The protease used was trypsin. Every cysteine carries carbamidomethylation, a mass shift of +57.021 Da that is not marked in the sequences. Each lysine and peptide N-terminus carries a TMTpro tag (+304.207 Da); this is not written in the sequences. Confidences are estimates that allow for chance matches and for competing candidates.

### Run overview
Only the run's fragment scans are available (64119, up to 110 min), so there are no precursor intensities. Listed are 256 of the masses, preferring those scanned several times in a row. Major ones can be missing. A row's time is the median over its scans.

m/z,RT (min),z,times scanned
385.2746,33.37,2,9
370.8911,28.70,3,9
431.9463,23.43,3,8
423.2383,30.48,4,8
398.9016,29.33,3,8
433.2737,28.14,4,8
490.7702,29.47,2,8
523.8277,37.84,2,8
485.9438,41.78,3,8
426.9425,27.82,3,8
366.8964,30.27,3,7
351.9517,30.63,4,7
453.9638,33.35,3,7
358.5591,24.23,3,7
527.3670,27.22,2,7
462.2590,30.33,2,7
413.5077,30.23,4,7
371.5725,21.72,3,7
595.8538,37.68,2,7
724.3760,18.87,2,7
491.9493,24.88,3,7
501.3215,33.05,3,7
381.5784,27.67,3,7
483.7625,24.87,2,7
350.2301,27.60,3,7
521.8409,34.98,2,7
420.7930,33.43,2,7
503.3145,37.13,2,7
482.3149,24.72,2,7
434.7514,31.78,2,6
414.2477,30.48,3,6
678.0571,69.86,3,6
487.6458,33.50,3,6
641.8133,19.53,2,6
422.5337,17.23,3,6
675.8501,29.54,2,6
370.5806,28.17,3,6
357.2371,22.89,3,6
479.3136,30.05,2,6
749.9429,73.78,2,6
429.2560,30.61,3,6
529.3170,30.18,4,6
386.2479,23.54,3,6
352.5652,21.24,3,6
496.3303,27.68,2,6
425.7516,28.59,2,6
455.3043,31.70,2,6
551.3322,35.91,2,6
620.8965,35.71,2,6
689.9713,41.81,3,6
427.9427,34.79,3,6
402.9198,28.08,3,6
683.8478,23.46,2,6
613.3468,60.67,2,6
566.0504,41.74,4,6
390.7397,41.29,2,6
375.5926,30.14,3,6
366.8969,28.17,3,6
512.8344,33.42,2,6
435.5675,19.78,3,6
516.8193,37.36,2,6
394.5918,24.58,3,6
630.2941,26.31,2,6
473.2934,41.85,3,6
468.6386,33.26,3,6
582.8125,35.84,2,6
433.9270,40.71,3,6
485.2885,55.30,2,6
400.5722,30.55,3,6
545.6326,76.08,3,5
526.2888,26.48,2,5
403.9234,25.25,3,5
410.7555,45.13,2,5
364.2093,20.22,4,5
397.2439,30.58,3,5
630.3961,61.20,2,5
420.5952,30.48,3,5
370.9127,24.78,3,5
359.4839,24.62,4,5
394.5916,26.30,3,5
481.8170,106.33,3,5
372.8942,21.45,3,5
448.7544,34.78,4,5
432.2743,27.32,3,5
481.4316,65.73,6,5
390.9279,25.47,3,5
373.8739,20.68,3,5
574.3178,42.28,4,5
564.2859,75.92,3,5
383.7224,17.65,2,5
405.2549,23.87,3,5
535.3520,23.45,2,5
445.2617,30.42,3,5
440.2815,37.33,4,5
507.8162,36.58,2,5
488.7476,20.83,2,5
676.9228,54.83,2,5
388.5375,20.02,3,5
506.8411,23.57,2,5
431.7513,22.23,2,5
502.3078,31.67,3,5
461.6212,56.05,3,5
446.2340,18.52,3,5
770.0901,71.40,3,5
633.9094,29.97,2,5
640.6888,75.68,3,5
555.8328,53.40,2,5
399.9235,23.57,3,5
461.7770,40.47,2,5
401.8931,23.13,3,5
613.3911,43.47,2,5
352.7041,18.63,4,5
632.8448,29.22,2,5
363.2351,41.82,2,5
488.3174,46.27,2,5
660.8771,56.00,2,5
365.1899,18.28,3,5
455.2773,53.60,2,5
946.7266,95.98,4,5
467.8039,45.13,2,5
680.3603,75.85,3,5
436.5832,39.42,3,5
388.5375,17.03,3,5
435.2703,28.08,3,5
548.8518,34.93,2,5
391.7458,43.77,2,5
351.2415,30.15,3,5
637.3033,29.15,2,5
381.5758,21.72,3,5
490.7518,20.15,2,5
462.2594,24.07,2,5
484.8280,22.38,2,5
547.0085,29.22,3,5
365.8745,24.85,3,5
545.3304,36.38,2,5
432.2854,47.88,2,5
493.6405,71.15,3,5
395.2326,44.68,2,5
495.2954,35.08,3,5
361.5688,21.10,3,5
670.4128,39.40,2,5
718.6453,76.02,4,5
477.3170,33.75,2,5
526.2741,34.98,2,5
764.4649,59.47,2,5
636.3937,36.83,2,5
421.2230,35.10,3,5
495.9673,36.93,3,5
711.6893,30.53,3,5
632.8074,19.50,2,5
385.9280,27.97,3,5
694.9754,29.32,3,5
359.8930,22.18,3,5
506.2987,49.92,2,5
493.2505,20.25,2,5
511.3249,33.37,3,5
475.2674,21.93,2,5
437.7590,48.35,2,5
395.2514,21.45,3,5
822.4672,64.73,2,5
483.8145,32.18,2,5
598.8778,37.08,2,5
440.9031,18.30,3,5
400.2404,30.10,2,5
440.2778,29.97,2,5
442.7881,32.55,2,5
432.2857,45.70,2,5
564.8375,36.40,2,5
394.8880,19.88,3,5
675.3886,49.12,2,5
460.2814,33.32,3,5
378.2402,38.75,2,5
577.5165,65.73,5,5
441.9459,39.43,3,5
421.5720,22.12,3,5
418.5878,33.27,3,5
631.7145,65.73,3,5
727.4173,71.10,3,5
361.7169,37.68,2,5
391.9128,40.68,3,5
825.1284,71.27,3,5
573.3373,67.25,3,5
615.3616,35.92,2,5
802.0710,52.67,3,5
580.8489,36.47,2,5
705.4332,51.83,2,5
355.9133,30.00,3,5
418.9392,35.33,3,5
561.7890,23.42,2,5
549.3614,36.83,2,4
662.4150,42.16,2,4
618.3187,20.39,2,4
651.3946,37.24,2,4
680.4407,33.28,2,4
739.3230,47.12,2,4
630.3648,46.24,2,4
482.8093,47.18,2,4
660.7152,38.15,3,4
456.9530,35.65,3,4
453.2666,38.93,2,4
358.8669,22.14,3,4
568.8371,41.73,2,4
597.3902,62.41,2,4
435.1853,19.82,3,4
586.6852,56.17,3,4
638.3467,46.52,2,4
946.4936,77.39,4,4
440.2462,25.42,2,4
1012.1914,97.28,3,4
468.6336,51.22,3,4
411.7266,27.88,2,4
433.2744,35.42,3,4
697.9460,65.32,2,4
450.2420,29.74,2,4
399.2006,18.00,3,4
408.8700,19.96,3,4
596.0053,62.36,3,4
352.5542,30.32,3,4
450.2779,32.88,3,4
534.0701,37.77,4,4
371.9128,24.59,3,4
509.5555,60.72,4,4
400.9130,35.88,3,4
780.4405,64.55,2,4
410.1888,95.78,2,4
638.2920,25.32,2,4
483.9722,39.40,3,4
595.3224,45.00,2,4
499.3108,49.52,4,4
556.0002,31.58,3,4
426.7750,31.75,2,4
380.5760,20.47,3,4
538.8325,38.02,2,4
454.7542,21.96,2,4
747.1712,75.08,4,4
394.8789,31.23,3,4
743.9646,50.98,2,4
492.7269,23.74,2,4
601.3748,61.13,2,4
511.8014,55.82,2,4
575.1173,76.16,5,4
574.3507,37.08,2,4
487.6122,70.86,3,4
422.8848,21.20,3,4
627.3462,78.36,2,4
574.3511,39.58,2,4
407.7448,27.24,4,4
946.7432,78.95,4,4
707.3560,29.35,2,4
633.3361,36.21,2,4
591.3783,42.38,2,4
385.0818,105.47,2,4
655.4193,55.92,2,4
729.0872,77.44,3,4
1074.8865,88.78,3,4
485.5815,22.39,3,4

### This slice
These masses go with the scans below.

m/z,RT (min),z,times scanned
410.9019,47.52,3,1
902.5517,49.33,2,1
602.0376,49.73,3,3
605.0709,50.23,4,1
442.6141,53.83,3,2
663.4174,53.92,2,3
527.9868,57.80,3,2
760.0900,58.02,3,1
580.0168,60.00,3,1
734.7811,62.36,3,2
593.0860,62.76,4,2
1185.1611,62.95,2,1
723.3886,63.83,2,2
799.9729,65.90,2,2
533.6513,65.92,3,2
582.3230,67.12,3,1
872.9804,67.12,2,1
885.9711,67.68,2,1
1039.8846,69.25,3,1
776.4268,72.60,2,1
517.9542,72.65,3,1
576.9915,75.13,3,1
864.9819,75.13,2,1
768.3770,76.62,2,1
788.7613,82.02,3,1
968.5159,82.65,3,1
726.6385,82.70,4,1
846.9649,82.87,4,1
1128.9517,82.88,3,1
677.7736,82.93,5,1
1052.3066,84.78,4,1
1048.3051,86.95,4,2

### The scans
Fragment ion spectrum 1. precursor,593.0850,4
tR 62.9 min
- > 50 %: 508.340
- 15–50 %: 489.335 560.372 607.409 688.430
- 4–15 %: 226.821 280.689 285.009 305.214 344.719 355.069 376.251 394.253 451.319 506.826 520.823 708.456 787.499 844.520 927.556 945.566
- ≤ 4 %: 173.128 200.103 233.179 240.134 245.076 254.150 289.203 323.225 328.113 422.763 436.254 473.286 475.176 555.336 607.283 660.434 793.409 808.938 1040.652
Annotation: 451.319 = y1 +K, 508.340 = y2 +G, 607.409 = y3 +V, 708.456 = y4 +T, 376.251 = b1 +A, 489.335 = b2 +I, 560.372 = b3 +A, 688.430 = b4 +Q, 787.499 = b5 +V, 844.520 = b6 +G, 945.566 = b7 +T, 927.556 = b7-18, 660.434 = a4, 200.103 = internal-AQ, 245.076 = internal-DE, 305.214 = whole tag
What it could be:
  AIAQVGTISANSDETVGK, 0.99

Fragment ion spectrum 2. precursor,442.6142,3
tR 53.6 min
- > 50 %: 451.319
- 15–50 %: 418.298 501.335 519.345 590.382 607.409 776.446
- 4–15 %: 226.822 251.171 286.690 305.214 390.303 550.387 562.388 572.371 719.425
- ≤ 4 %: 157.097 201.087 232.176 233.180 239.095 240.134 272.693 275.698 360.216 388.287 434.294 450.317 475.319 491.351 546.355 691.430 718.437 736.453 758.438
Annotation: 451.319 = y1 +K, 550.387 = y2 +V, 275.698 = y2^2, 607.409 = y3 +G, 736.453 = y4 +E, 418.298 = b1 +L, 519.345 = b2 +T, 590.382 = b3 +A, 719.425 = b4 +E, 776.446 = b5 +G, 434.294 = y1-17, 718.437 = y4-18, 360.216 = y4-17^2, 501.335 = b2-18, 572.371 = b3-18, 758.438 = b5-18, 390.303 = a1, 491.351 = a2, 562.388 = a3, 691.430 = a4, 157.097 = internal-GV, 201.087 = internal-AE, 305.214 = whole tag
What it could be:
  LTAEGVK, 0.99

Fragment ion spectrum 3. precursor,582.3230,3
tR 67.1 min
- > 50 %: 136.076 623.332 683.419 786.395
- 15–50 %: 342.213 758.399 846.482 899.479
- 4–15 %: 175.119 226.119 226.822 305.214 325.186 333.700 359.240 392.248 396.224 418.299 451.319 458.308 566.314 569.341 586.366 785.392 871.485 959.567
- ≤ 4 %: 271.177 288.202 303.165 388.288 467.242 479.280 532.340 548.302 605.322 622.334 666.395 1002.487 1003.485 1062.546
Annotation: 175.119 = y1 +R, 288.202 = y2 +L, 359.240 = y3 +A, 458.308 = y4 +V, 586.366 = y5 +Q, 683.419 = y6 +P, 342.213 = y6^2, 846.482 = y7 +Y, 959.567 = y8 +L, 392.248 = b1 +S, 479.280 = b2 +S, 566.314 = b3 +S, 623.332 = b4 +G, 786.395 = b5 +Y, 899.479 = b6 +L, 1062.546 = b7 +Y, 271.177 = y2-17, 569.341 = y5-17, 666.395 = y6-17, 333.700 = y6-17^2, 548.302 = b3-18, 605.322 = b4-18, 758.399 = a5, 871.485 = a6, 226.119 = internal-PQ, 325.186 = internal-PQV, 396.224 = internal-PQVA, 136.076 = imm(Y), 305.214 = whole tag
What it could be:
  SSSGYLYPQVALR, 0.99

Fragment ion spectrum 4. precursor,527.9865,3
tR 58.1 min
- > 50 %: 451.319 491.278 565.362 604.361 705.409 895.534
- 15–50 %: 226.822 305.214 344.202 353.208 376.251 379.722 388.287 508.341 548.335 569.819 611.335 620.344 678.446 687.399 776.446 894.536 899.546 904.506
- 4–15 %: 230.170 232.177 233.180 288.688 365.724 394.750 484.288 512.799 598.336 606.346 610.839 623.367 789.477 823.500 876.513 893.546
Annotation: 451.319 = y1 +K, 565.362 = y2 +N, 678.446 = y3 +I, 376.251 = b1 +A, 491.278 = b2 +N[+0.9840], 604.361 = b3 +L, 705.409 = b4 +T, 776.446 = b5 +A, 904.506 = b6 +Q, 548.335 = y2-17, 789.477 = y4-17, 687.399 = b4-18, 876.513 = a6, 305.214 = whole tag
What it could be:
  AN[+0.9840]LTAQINK, 0.99

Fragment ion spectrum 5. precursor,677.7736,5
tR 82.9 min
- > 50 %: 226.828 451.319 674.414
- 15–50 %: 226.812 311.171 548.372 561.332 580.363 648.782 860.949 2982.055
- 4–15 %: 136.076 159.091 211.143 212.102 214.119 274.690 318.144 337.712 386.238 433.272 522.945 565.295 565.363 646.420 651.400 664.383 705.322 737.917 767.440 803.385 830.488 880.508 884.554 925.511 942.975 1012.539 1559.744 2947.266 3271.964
Annotation: 451.319 = y1 +K, 580.363 = y2 +E, 651.400 = y3 +A, 880.508 = y5 +TQ, 433.272 = b1 +Q, 561.332 = b3 +AG, 674.414 = b4 +L, 884.554 = b6 +PL, 646.420 = a4, 318.144 = internal-PGY, 136.076 = imm(Y)
What it could be:
  QAGLPLVPGYQGENQDVAHLITQAEK, 0.90

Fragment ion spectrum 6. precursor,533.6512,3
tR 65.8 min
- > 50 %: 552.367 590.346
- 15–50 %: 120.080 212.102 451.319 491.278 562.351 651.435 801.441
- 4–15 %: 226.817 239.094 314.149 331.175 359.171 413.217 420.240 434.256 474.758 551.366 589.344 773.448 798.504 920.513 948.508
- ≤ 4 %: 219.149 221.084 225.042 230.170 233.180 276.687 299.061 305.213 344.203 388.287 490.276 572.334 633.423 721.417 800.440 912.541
Annotation: 451.319 = y1 +K, 552.367 = y2 +T, 276.687 = y2^2, 651.435 = y3 +V, 798.504 = y4 +F, 912.541 = y5 +N, 434.256 = b1 +E, 491.278 = b2 +G, 590.346 = b3 +V, 801.441 = b5 +PN, 948.508 = b6 +F, 633.423 = y3-18, 572.334 = b3-18, 562.351 = a3, 773.448 = a5, 920.513 = a6, 212.102 = internal-PN, 359.171 = internal-PNF, 120.080 = imm(F), 305.213 = whole tag
What it could be:
  EGVPNFVTK, 0.99

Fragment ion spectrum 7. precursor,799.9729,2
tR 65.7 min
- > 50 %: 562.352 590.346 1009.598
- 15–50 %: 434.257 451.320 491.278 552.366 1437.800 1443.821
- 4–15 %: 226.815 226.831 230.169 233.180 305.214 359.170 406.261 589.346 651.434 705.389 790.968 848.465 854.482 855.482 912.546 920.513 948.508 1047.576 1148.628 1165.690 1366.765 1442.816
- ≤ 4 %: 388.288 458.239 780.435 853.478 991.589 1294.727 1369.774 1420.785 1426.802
Same neutral mass as scan 6, in a different charge state and at about the same time. The peaks in common include that scan's b1, b2, b3, b6, y1, y2, y3 and y5.
Annotation: 451.320 = y1 +K, 552.366 = y2 +T, 651.434 = y3 +V, 912.546 = y5 +NF, 1009.598 = y6 +P, 1165.690 = y8 +GV, 434.257 = b1 +E, 491.278 = b2 +G, 590.346 = b3 +V, 948.508 = b6 +PNF, 1047.576 = b7 +V, 1148.628 = b8 +T, 991.589 = y6-18, 406.261 = a1, 562.352 = a3, 920.513 = a6, 790.968 = p-18^2, 359.170 = internal-PNF, 458.239 = internal-VPNF, 305.214 = whole tag
What it could be:
  EGVPNFVTK, 0.99

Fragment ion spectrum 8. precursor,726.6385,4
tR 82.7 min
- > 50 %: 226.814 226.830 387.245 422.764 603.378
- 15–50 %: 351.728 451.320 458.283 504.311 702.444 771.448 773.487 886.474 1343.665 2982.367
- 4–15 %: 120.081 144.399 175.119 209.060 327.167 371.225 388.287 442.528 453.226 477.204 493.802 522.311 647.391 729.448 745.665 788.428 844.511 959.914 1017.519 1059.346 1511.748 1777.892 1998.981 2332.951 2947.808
Annotation: 175.119 = y1 +R, 771.448 = y7, 886.474 = y8 +D, 1017.519 = y9 +M, 1343.665 = y13, 504.311 = b2 +QA, 603.378 = b3 +V, 702.444 = b4 +V, 773.487 = b5 +A, 844.511 = b6 +A, 327.167 = internal-APSA, 120.081 = imm(F)
What it could be:
  QAVVAAAAGADFIAPSAAMDGQVQAIR, 0.90

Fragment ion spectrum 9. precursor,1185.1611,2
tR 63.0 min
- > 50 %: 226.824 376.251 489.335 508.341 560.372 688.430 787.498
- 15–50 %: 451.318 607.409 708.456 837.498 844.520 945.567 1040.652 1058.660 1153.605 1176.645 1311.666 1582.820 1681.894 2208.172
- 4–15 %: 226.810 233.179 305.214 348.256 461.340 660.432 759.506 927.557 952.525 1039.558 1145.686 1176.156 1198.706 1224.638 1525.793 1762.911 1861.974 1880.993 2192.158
Same neutral mass as scan 1, at another charge and at about the same time. The peaks in common include scan 1's b4, b5, b6, b7, y1, y2, y3 and y4.
Annotation: 451.318 = y1 +K, 508.341 = y2 +G, 607.409 = y3 +V, 708.456 = y4 +T, 837.498 = y5 +E, 952.525 = y6 +D, 1039.558 = y7 +S, 1153.605 = y8 +N, 1224.638 = y9 +A, 1311.666 = y10 +S, 1525.793 = y12 +TI, 1582.820 = y13 +G, 1681.894 = y14 +V, 1880.993 = y16 +AQ, 376.251 = b1 +A, 489.335 = b2 +I, 560.372 = b3 +A, 688.430 = b4 +Q, 787.498 = b5 +V, 844.520 = b6 +G, 945.567 = b7 +T, 1058.660 = b8 +I, 1145.686 = b9 +S, 1762.911 = b15, 1861.974 = b16 +V, 927.557 = b7-18, 1198.706 = b10-18, 348.256 = a1, 461.340 = a2, 660.432 = a4, 759.506 = a5, 1176.156 = p-18^2, 1176.645 = p-17^2, 305.214 = whole tag
What it could be:
  AIAQVGTISANSDETVGK, 0.99

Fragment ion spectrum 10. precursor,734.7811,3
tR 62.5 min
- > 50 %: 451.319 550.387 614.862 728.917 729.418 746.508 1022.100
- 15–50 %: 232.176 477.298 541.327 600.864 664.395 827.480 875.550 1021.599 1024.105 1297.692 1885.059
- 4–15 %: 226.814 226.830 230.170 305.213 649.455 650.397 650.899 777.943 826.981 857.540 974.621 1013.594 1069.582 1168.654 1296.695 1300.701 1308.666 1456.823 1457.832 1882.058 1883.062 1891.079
Annotation: 451.319 = y1 +K, 550.387 = y2 +V, 649.455 = y3 +V, 746.508 = y4 +P, 875.550 = y5 +Q[+0.9840], 974.621 = y6 +V, 477.298 = b3^2 +TKD, 541.327 = b4^2 +Q, 614.862 = b5^2 +F, 664.395 = b6^2 +V, 1456.823 = b7 +Q[+0.9840], 728.917 = b7^2, 826.981 = b9^2 +PV, 305.213 = whole tag, 729.418 = b7^2+i, 827.480 = b9^2+i, 1457.832 = b7+i
What it could be:
  TKDQFVQ[+0.9840]PVVK, 0.99

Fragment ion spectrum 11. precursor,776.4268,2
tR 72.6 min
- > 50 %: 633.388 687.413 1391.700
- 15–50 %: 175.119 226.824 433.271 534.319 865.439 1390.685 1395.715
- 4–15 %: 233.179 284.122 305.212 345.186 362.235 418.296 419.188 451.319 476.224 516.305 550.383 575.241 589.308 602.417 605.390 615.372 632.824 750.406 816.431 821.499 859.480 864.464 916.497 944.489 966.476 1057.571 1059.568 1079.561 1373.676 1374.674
Annotation: 175.119 = y1 +R, 687.413 = y6, 1059.568 = y10, 362.235 = b1 +G, 750.406 = b5, 865.439 = b6 +D, 966.476 = b7 +T, 1079.561 = b8 +L, 305.212 = whole tag
What it could be:
  GMSGLDTLNALR, 0.99

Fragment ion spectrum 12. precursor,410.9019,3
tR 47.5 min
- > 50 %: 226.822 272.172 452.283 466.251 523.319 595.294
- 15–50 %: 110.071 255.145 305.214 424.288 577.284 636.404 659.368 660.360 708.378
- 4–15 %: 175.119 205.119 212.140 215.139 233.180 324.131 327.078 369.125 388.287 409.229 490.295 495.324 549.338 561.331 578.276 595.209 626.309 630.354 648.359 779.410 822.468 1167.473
Annotation: 175.119 = y1 +R, 272.172 = y2 +P, 409.229 = y3 +H, 205.119 = y3^2, 466.251 = y4 +G, 595.294 = y5 +E, 708.378 = y6 +L, 779.410 = y7 +A, 452.283 = b1 +F, 523.319 = b2 +A, 636.404 = b3 +L, 822.468 = b5 +EG, 255.145 = y2-17, 577.284 = y5-18, 424.288 = a1, 495.324 = a2, 324.131 = internal-EGH, 110.071 = imm(H), 305.214 = whole tag
What it could be:
  FALEGHPR, 0.99

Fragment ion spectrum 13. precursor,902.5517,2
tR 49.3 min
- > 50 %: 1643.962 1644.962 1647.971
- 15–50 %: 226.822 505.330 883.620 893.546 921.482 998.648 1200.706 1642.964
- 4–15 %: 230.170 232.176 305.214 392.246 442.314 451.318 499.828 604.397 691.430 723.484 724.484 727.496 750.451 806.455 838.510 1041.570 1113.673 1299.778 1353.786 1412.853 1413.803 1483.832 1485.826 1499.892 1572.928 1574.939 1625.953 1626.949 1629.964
Annotation: 451.318 = y1 +K, 883.620 = y2 +K, 998.648 = y3 +D, 1113.673 = y4 +D, 1200.706 = y5 +S, 1299.778 = y6 +V, 1412.853 = y7 +L, 392.246 = b1 +S, 505.330 = b2 +L, 604.397 = b3 +V, 691.430 = b4 +S, 806.455 = b5 +D, 921.482 = b6 +D, 1353.786 = b7 +K, 893.546 = p-18^2, 305.214 = whole tag
What it could be:
  SLVSDDKK, 0.99

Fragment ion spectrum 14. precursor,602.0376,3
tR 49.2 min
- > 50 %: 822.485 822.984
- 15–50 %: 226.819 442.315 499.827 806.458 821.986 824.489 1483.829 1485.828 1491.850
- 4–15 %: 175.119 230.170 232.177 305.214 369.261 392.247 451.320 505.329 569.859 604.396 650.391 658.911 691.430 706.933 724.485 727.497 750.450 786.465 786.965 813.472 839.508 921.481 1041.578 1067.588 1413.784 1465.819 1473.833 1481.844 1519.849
The same neutral mass as scan 13, at another charge and at about the same time. Shared peaks include scan 13's b1, b2, b3, b4, b5, b6 and y1.
Annotation: 451.320 = y1 +K, 442.315 = y2^2 +K, 499.827 = y3^2 +D, 650.391 = y6^2 +VSD, 706.933 = y7^2 +L, 392.247 = b1 +S, 505.329 = b2 +L, 604.396 = b3 +V, 691.430 = b4 +S, 806.458 = b5 +D, 921.481 = b6 +D, 305.214 = whole tag
What it could be:
  SLVSDDKK, 0.99

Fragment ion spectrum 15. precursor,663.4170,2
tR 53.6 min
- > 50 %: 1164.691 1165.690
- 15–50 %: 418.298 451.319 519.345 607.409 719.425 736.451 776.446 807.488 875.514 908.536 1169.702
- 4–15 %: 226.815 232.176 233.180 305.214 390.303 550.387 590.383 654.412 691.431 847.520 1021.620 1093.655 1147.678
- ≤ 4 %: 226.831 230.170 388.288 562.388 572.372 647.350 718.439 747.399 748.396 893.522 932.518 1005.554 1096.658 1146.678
The same neutral mass as scan 2, in a different charge state and at about the same time. Recurring here: that scan's b2, b3, b4, b5, y1, y2, y3 and y4.
Annotation: 451.319 = y1 +K, 550.387 = y2 +V, 607.409 = y3 +G, 736.451 = y4 +E, 807.488 = y5 +A, 908.536 = y6 +T, 418.298 = b1 +L, 519.345 = b2 +T, 590.383 = b3 +A, 719.425 = b4 +E, 776.446 = b5 +G, 875.514 = b6 +V, 718.439 = y4-18, 572.372 = b3-18, 390.303 = a1, 562.388 = a3, 691.431 = a4, 847.520 = a6, 654.412 = p-18^2, 305.214 = whole tag
What it could be:
  LTAEGVK, 0.99

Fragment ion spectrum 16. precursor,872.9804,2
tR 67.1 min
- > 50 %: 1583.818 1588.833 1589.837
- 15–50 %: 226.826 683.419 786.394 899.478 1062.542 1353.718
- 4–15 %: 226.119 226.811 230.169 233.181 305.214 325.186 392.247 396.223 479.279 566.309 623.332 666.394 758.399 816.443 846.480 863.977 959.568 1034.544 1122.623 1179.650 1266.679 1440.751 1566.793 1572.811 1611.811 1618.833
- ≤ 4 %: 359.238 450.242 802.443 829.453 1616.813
Same neutral mass as scan 3, in a different charge state and at about the same time. Shared peaks include that scan's b4, b5, b6, b7, y3, y6, y7 and y8.
Annotation: 359.238 = y3 +ALR, 683.419 = y6 +PQV, 846.480 = y7 +Y, 959.568 = y8 +L, 1122.623 = y9 +Y, 1179.650 = y10 +G, 1266.679 = y11 +S, 1353.718 = y12 +S, 392.247 = b1 +S, 479.279 = b2 +S, 566.309 = b3 +S, 623.332 = b4 +G, 786.394 = b5 +Y, 899.478 = b6 +L, 1062.542 = b7 +Y, 666.394 = y6-17, 829.453 = y7-17, 758.399 = a5, 1034.544 = a7, 863.977 = p-18^2, 226.119 = internal-PQ, 325.186 = internal-PQV, 396.223 = internal-PQVA, 305.214 = whole tag
What it could be:
  SSSGYLYPQVALR, 0.99

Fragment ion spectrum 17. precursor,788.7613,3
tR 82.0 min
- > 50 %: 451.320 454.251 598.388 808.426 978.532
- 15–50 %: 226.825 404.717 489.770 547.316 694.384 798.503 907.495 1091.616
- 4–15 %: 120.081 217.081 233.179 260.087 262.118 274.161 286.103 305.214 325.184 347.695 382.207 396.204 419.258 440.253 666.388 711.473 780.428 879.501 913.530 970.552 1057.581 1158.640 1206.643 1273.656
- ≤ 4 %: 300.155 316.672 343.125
Annotation: 451.320 = y1 +K, 598.388 = y2 +F, 711.473 = y3 +L, 798.503 = y4 +S, 913.530 = y5 +D, 970.552 = y6 +G, 1057.581 = y7 +S, 1158.640 = y8 +T, 1273.656 = y9 +D, 419.258 = b1 +N, 547.316 = b2 +Q, 694.384 = b3 +F, 808.426 = b4 +N, 907.495 = b5 +V, 978.532 = b6 +A, 1091.616 = b7 +I, 1206.643 = b8 +D, 666.388 = a3, 780.428 = a4, 879.501 = a5, 217.081 = internal-DT, 260.087 = internal-SGD, 262.118 = internal-FN, 300.155 = internal-AID, 120.081 = imm(F), 305.214 = whole tag
What it could be:
  NQFNVAIDTSGDSLFK, 0.99

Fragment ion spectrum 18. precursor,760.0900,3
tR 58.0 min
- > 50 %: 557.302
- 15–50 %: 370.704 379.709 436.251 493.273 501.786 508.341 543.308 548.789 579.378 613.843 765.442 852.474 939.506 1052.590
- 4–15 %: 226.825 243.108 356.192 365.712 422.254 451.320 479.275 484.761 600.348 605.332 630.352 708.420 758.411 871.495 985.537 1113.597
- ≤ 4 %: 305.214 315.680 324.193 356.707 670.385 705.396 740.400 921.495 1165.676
Annotation: 451.320 = y1 +K, 508.341 = y2 +G, 579.378 = y3 +A, 708.420 = y4 +E, 765.442 = y5 +G, 852.474 = y6 +S, 939.506 = y7 +S, 1052.590 = y8 +L, 1165.676 = y9 +I, 630.352 = b3 +THS, 315.680 = b3^2, 758.411 = b4 +Q, 379.709 = b4^2, 871.495 = b5 +I, 436.251 = b5^2, 985.537 = b6 +N, 493.273 = b6^2, 1113.597 = b7 +Q, 557.302 = b7^2, 613.843 = b8^2 +I, 670.385 = b9^2 +L, 921.495 = y7-18, 740.400 = b4-18, 370.704 = b4-18^2, 484.761 = b6-17^2, 548.789 = b7-17^2, 605.332 = b8-17^2, 243.108 = internal-NQ, 356.192 = internal-QIN, 305.214 = whole tag
What it could be:
  THSQINQILSSGEAGK, 0.99

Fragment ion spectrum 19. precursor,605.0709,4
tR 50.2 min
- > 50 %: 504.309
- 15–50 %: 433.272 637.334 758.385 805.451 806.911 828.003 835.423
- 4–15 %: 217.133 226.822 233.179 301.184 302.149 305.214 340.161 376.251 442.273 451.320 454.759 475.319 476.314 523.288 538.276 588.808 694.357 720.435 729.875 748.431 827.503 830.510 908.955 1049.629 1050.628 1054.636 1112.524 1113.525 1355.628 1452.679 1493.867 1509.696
Annotation: 451.320 = y1 +K, 454.759 = y5^2, 523.288 = y6^2 +H, 588.808 = y7^2 +M, 637.334 = y8^2 +P, 694.357 = y9^2 +N, 729.875 = y10^2 +A, 758.385 = y11^2 +G, 806.911 = y12^2 +P, 538.276 = y12^3, 835.423 = y13^2 +G, 908.955 = y14^2 +F, 376.251 = b1 +A, 433.272 = b2 +G, 504.309 = b3 +A, 748.431 = b5 +PF, 805.451 = b6 +G, 476.314 = a3, 720.435 = a5, 302.149 = internal-PFG, 340.161 = internal-PGAN, 305.214 = whole tag
What it could be:
  AGAPFGPGANPMHGRDQ[+0.9840]K, 0.95

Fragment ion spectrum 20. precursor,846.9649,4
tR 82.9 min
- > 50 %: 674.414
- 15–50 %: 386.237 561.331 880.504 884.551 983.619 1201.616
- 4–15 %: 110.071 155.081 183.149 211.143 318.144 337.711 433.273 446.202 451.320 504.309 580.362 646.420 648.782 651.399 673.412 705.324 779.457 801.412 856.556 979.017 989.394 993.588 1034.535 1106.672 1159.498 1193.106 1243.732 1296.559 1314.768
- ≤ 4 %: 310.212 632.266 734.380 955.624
The same neutral mass as scan 5, in a different charge state and at about the same time. The peaks in common include that scan's b1, b3, b4, b6, y1, y2, y3 and y5.
Annotation: 451.320 = y1 +K, 580.362 = y2 +E, 651.399 = y3 +A, 779.457 = y4 +Q, 880.504 = y5 +T, 993.588 = y6 +I, 1106.672 = y7 +L, 1243.732 = y8 +H, 1314.768 = y9 +A, 979.017 = y15^2, 1201.616 = y19^2, 801.412 = y19^3, 433.273 = b1 +Q, 504.309 = b2 +A, 561.331 = b3 +G, 674.414 = b4 +L, 884.551 = b6 +PL, 983.619 = b7 +V, 1034.535 = y16-17^2, 1193.106 = y19-17^2, 646.420 = a4, 856.556 = a6, 955.624 = a7, 155.081 = internal-PG, 183.149 = internal-LP-28, 211.143 = internal-LP, 310.212 = internal-PLV, 318.144 = internal-PGY, 446.202 = internal-PGYQ, 632.266 = internal-PGYQGE, 110.071 = imm(H)
What it could be:
  QAGLPLVPGYQGENQDVAHLITQAEK, 0.99

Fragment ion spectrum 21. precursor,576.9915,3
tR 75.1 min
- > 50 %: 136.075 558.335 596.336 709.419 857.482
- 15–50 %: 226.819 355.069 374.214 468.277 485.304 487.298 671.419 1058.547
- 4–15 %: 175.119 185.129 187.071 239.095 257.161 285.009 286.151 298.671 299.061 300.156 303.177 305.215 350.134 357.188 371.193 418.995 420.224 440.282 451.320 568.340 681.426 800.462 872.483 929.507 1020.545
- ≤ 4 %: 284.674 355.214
Annotation: 175.119 = y1 +R, 303.177 = y2 +Q, 374.214 = y3 +A, 487.298 = y4 +L, 558.335 = y5 +A, 671.419 = y6 +L, 800.462 = y7 +E, 857.482 = y8 +G, 1020.545 = y9 +Y, 468.277 = b1 +Y, 596.336 = b2 +Q, 709.419 = b3 +L, 872.483 = b4 +Y, 929.507 = b5 +G, 1058.547 = b6 +E, 286.151 = y2-17, 357.188 = y3-17, 440.282 = a1, 568.340 = a2, 681.426 = a3, 185.129 = internal-LA, 187.071 = internal-GE, 300.156 = internal-GEL, 350.134 = internal-YGE, 371.193 = internal-GELA, 136.075 = imm(Y), 305.215 = whole tag
What it could be:
  YQLYGELALAQR, 0.99

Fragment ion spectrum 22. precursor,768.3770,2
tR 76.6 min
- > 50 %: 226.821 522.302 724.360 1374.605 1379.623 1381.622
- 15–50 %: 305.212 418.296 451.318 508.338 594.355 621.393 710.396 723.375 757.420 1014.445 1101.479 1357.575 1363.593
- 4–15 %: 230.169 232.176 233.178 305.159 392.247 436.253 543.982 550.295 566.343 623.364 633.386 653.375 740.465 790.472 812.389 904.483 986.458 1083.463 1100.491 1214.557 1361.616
Annotation: nothing assigned
What it could be: unknown

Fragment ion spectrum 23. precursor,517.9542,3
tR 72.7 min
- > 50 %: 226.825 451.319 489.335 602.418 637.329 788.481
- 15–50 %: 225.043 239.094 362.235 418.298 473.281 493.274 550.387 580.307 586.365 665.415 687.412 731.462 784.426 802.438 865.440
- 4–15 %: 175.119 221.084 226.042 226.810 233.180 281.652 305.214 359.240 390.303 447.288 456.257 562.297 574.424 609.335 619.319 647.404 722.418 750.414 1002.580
The same neutral mass as scan 11, in a different charge state and at about the same time. The peaks in common include scan 11's b1, b5, b6, y1 and y6.
Annotation: 175.119 = y1 +R, 359.240 = y3 +AL, 473.281 = y4 +N, 586.365 = y5 +L, 687.412 = y6 +T, 802.438 = y7 +D, 362.235 = b1 +G, 493.274 = b2 +M, 580.307 = b3 +S, 637.329 = b4 +G, 750.414 = b5 +L, 865.440 = b6 +D, 456.257 = y4-17, 784.426 = y7-18, 562.297 = b3-18, 619.319 = b4-18, 609.335 = a4, 722.418 = a5, 305.214 = whole tag
What it could be:
  GMSGLDTLNALR, 0.99
Probably mixed in: LALEGVDVK, 3+, precursor 517.99. Ions: 451.319 = y1, 489.335 = b2, 550.387 = y2, 602.418 = b3, 665.415 = y3, 731.462 = b4, 788.481 = b5, 1002.580 = b7

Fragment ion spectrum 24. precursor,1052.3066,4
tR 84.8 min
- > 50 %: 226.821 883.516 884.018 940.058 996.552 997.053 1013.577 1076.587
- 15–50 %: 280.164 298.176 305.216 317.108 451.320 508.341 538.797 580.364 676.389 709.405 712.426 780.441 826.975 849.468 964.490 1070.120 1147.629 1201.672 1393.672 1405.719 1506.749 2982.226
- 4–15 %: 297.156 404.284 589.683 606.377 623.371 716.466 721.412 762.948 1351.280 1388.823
Annotation: 451.320 = y1 +K, 580.364 = y2 +E, 709.405 = y3 +E, 780.441 = y4 +A, 1076.587 = y7 +PAQ, 538.797 = y7^2, 1147.629 = y8 +A, 1506.749 = y27^2, 404.284 = b1 +V, 712.426 = b8^2, 762.948 = b9^2 +T, 826.975 = b11^2 +GA, 883.516 = b12^2 +L, 940.058 = b13^2 +I, 1013.577 = b14^2 +M[+15.9949], 1070.120 = b15^2 +I, 297.156 = internal-PAQ, 305.216 = whole tag, 884.018 = b12^2+i
What it could be:
  VSVGDKTQTGALIM[+15.9949]IFDSADGAADAAPAQAEEK, 0.90

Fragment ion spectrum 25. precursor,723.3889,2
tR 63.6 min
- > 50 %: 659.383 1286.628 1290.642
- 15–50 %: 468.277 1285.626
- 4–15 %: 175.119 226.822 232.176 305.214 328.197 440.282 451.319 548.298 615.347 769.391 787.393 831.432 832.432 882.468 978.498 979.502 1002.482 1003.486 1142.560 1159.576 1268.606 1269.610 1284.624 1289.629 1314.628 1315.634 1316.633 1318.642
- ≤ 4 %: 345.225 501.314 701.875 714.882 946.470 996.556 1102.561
Annotation: 175.119 = y1 +R, 345.225 = y3 +GL, 501.314 = y5 +GV, 659.383 = y7 +GT, 831.432 = y9 +GD, 978.498 = y10 +F, 468.277 = b1 +Y, 615.347 = b2 +F, 787.393 = b4 +GD, 1002.482 = b7 +GTG, 328.197 = y3-17, 769.391 = b4-18, 440.282 = a1, 305.214 = whole tag
What it could be:
  YFGDGTGVGLR, 0.99

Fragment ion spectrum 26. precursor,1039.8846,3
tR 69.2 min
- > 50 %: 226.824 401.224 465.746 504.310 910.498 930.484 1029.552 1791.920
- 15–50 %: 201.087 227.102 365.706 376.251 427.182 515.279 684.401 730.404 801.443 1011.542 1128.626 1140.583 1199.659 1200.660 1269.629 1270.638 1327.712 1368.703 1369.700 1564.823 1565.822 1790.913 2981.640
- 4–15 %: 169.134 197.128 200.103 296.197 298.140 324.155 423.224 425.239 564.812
Annotation: 684.401 = y6, 910.498 = y8 +PE, 1011.542 = y9 +T, 1140.583 = y10 +E, 1269.629 = y11 +E, 1368.703 = y12 +V, 1564.823 = y14 +PV, 1790.913 = y16 +PE, 376.251 = b1 +A, 504.310 = b2 +Q, 730.404 = b4 +PE, 801.443 = b5 +A, 930.484 = b6 +E, 1029.552 = b7 +V, 1128.626 = b8 +V, 1199.659 = b9 +A, 1327.712 = b10 +Q, 169.134 = internal-PV-28, 197.128 = internal-PV, 200.103 = internal-AQ, 201.087 = internal-EA, 227.102 = internal-PE, 296.197 = internal-PVV, 298.140 = internal-PEA, 324.155 = internal-PEP, 423.224 = internal-PEPV, 425.239 = internal-EPVV, 427.182 = internal-PEAE, 1200.660 = b9+i, 1270.638 = y11+i, 1369.700 = y12+i, 1565.822 = y14+i
What it could be:
  AQPEAEVVAQPEPVVEETPEPVAIER, 0.99

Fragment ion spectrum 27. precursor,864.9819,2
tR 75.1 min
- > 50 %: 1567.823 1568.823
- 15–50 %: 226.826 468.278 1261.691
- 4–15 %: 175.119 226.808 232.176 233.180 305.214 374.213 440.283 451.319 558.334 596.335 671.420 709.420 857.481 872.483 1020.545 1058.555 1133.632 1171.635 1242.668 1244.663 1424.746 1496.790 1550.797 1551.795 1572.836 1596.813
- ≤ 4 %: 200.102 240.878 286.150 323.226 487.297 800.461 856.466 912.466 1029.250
The same neutral mass as scan 21, at another charge and at about the same time. The peaks in common include scan 21's y1, y3, y4, y5, y6, y7, y8 and y9.
Annotation: 175.119 = y1 +R, 374.213 = y3 +AQ, 487.297 = y4 +L, 558.334 = y5 +A, 671.420 = y6 +L, 800.461 = y7 +E, 857.481 = y8 +G, 1020.545 = y9 +Y, 1133.632 = y10 +L, 1261.691 = y11 +Q, 468.278 = b1 +Y, 596.335 = b2 +Q, 709.420 = b3 +L, 872.483 = b4 +Y, 1058.555 = b6 +GE, 1171.635 = b7 +L, 1242.668 = b8 +A, 286.150 = y2-17, 1244.663 = y11-17, 440.283 = a1, 856.466 = p-17^2, 305.214 = whole tag
What it could be:
  YQLYGELALAQR, 0.99

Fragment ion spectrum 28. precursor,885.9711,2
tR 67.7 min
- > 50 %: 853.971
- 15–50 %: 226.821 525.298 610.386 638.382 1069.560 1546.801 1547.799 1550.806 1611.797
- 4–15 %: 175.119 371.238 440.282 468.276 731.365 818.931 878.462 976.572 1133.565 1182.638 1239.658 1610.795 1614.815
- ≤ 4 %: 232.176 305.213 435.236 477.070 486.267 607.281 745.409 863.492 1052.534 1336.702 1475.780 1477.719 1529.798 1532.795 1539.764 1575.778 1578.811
Annotation: 175.119 = y1 +R, 435.236 = y3 +M[+15.9949]L, 607.281 = y5 +GD, 1133.565 = y10, 468.276 = b1 +Y, 525.298 = b2 +G, 638.382 = b3 +I, 863.492 = b5 +PQ, 976.572 = b6 +I, 1336.702 = b10, 371.238 = y3-64, 486.267 = y4-64, 731.365 = y7-64, 1069.560 = y10-64, 1182.638 = y11-64, 1239.658 = y12-64, 1578.811 = b12-18, 440.282 = a1, 610.386 = a3, 853.971 = p-64^2, 305.213 = whole tag
What it could be:
  YGIPQISTGDM[+15.9949]LR, 0.99

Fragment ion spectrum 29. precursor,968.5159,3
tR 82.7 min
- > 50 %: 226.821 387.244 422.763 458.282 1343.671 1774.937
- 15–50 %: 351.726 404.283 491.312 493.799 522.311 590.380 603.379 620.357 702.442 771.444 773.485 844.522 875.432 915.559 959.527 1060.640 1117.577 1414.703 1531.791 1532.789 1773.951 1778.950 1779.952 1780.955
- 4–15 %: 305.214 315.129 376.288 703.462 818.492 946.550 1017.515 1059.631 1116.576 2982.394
Same neutral mass as scan 8, at another charge and at about the same time. The peaks in common include that scan's b3, b4, b5, b6, y7, y9 and y13.
Annotation: 771.444 = y7, 1017.515 = y9 +MD, 1343.671 = y13, 1414.703 = y14 +A, 603.379 = b3 +QAV, 702.442 = b4 +V, 773.485 = b5 +A, 844.522 = b6 +A, 915.559 = b7 +A, 315.129 = internal-AGAD, 305.214 = whole tag
What it could be:
  QAVVAAAAGADFIAPSAAMDGQVQAIR, 0.90
Probably mixed in: VSVLDQIPNVNFER, 2+, precursor 967.54. Ions: 491.312 = b2, 590.380 = b3, 703.462 = b4, 818.492 = b5, 875.432 = y7, 946.550 = b6, 1059.631 = b7, 1116.576 = y9

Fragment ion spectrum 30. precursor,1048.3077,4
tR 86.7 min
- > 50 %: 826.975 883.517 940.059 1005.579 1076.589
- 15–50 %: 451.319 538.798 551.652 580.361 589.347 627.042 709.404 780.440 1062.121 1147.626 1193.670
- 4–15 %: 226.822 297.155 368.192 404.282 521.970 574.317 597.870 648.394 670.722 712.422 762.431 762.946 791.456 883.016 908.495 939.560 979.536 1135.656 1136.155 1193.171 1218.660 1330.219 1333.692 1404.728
Compared with scan 24, the neutral mass is about 16.00 Da lighter. Recurring here: scan 24's b13^2, y1, y2, y3, y4, y7, y7^2 and y8. Moved by the same mass, divided by the ion's charge: scan 24's b14^2 to 1005.579, b15^2 to 1062.121.
Annotation: 451.319 = y1 +K, 580.361 = y2 +E, 709.404 = y3 +E, 780.440 = y4 +A, 908.495 = y5 +Q, 979.536 = y6 +A, 1076.589 = y7 +P, 538.798 = y7^2, 1147.626 = y8 +A, 574.317 = y8^2, 1218.660 = y9 +A, 1333.692 = y10 +D, 1404.728 = y11 +A, 404.282 = b1 +V, 762.431 = b5, 597.870 = b6^2 +K, 648.394 = b7^2 +T, 712.422 = b8^2 +Q, 762.946 = b9^2 +T, 791.456 = b10^2 +G, 826.975 = b11^2 +A, 883.517 = b12^2 +L, 940.059 = b13^2 +I, 1005.579 = b14^2 +M, 1062.121 = b15^2 +I, 1135.656 = b16^2 +F, 1193.171 = b17^2 +D, 297.155 = internal-PAQ, 368.192 = internal-APAQ, 1136.155 = b16^2+i, 1193.670 = b17^2+i
What it could be:
  VSVGDKTQTGALIMIFDSADGAADAAPAQAEEK, 0.99

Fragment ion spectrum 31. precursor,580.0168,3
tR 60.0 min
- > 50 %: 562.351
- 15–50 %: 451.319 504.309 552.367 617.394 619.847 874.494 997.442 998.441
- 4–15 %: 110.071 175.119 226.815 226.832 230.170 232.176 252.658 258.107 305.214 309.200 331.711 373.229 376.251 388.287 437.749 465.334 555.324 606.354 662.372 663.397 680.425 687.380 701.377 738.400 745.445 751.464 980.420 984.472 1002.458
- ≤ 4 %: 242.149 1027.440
Annotation: 451.319 = y1 +K, 552.367 = y2 +T, 680.425 = y3 +Q, 751.464 = y4 +A, 376.251 = b1 +A, 504.309 = b2 +Q, 617.394 = b3 +L, 745.445 = b4 +Q, 874.494 = b5 +E, 663.397 = y3-17, 331.711 = y3-18^2, 305.214 = whole tag
What it could be:
  AQLQEIAQTK, 0.99

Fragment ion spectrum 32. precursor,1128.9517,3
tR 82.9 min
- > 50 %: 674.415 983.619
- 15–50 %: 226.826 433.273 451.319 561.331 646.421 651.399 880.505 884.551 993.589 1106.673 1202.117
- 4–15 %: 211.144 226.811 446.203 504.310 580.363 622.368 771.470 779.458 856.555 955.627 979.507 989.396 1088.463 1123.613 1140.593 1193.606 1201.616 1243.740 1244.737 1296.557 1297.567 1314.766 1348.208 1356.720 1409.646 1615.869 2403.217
The same neutral mass as scan 5, in a different charge state and at about the same time. Recurring here: that scan's b1, b3, b4, b6, y1, y2, y3 and y5.
Annotation: 451.319 = y1 +K, 580.363 = y2 +E, 651.399 = y3 +A, 779.458 = y4 +Q, 880.505 = y5 +T, 993.589 = y6 +I, 1106.673 = y7 +L, 1243.740 = y8 +H, 622.368 = y8^2, 1314.766 = y9 +A, 1201.616 = y19^2, 433.273 = b1 +Q, 504.310 = b2 +A, 561.331 = b3 +G, 674.415 = b4 +L, 771.470 = b5 +P, 884.551 = b6 +L, 983.619 = b7 +V, 646.421 = a4, 856.555 = a6, 955.627 = a7, 211.144 = internal-LP, 446.203 = internal-PGYQ, 1244.737 = y8+i
What it could be:
  QAGLPLVPGYQGENQDVAHLITQAEK, 0.99

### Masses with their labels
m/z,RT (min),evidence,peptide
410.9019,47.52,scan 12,FALEGHPR
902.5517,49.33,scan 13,SLVSDDKK
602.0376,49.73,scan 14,SLVSDDKK
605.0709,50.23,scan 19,AGAPFGPGANPMHGRDQ[+0.9840]K
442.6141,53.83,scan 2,LTAEGVK
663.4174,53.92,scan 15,LTAEGVK
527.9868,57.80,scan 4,AN[+0.9840]LTAQINK
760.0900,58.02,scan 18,THSQINQILSSGEAGK
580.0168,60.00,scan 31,AQLQEIAQTK
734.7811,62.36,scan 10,TKDQFVQ[+0.9840]PVVK
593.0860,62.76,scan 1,AIAQVGTISANSDETVGK
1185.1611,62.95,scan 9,AIAQVGTISANSDETVGK
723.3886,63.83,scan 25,YFGDGTGVGLR
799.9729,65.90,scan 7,EGVPNFVTK
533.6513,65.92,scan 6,EGVPNFVTK
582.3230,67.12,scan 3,SSSGYLYPQVALR
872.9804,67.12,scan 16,SSSGYLYPQVALR
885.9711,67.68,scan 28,YGIPQISTGDM[+15.9949]LR
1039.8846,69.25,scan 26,AQPEAEVVAQPEPVVEETPEPVAIER
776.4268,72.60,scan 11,GMSGLDTLNALR
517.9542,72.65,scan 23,GMSGLDTLNALR
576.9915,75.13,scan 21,YQLYGELALAQR
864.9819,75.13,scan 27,YQLYGELALAQR
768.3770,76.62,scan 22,no label
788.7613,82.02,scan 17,NQFNVAIDTSGDSLFK
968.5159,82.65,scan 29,QAVVAAAAGADFIAPSAAMDGQVQAIR
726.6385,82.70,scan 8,QAVVAAAAGADFIAPSAAMDGQVQAIR
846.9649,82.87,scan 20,QAGLPLVPGYQGENQDVAHLITQAEK
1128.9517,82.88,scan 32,QAGLPLVPGYQGENQDVAHLITQAEK
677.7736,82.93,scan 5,QAGLPLVPGYQGENQDVAHLITQAEK
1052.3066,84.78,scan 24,VSVGDKTQTGALIM[+15.9949]IFDSADGAADAAPAQAEEK
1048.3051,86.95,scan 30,VSVGDKTQTGALIMIFDSADGAADAAPAQAEEK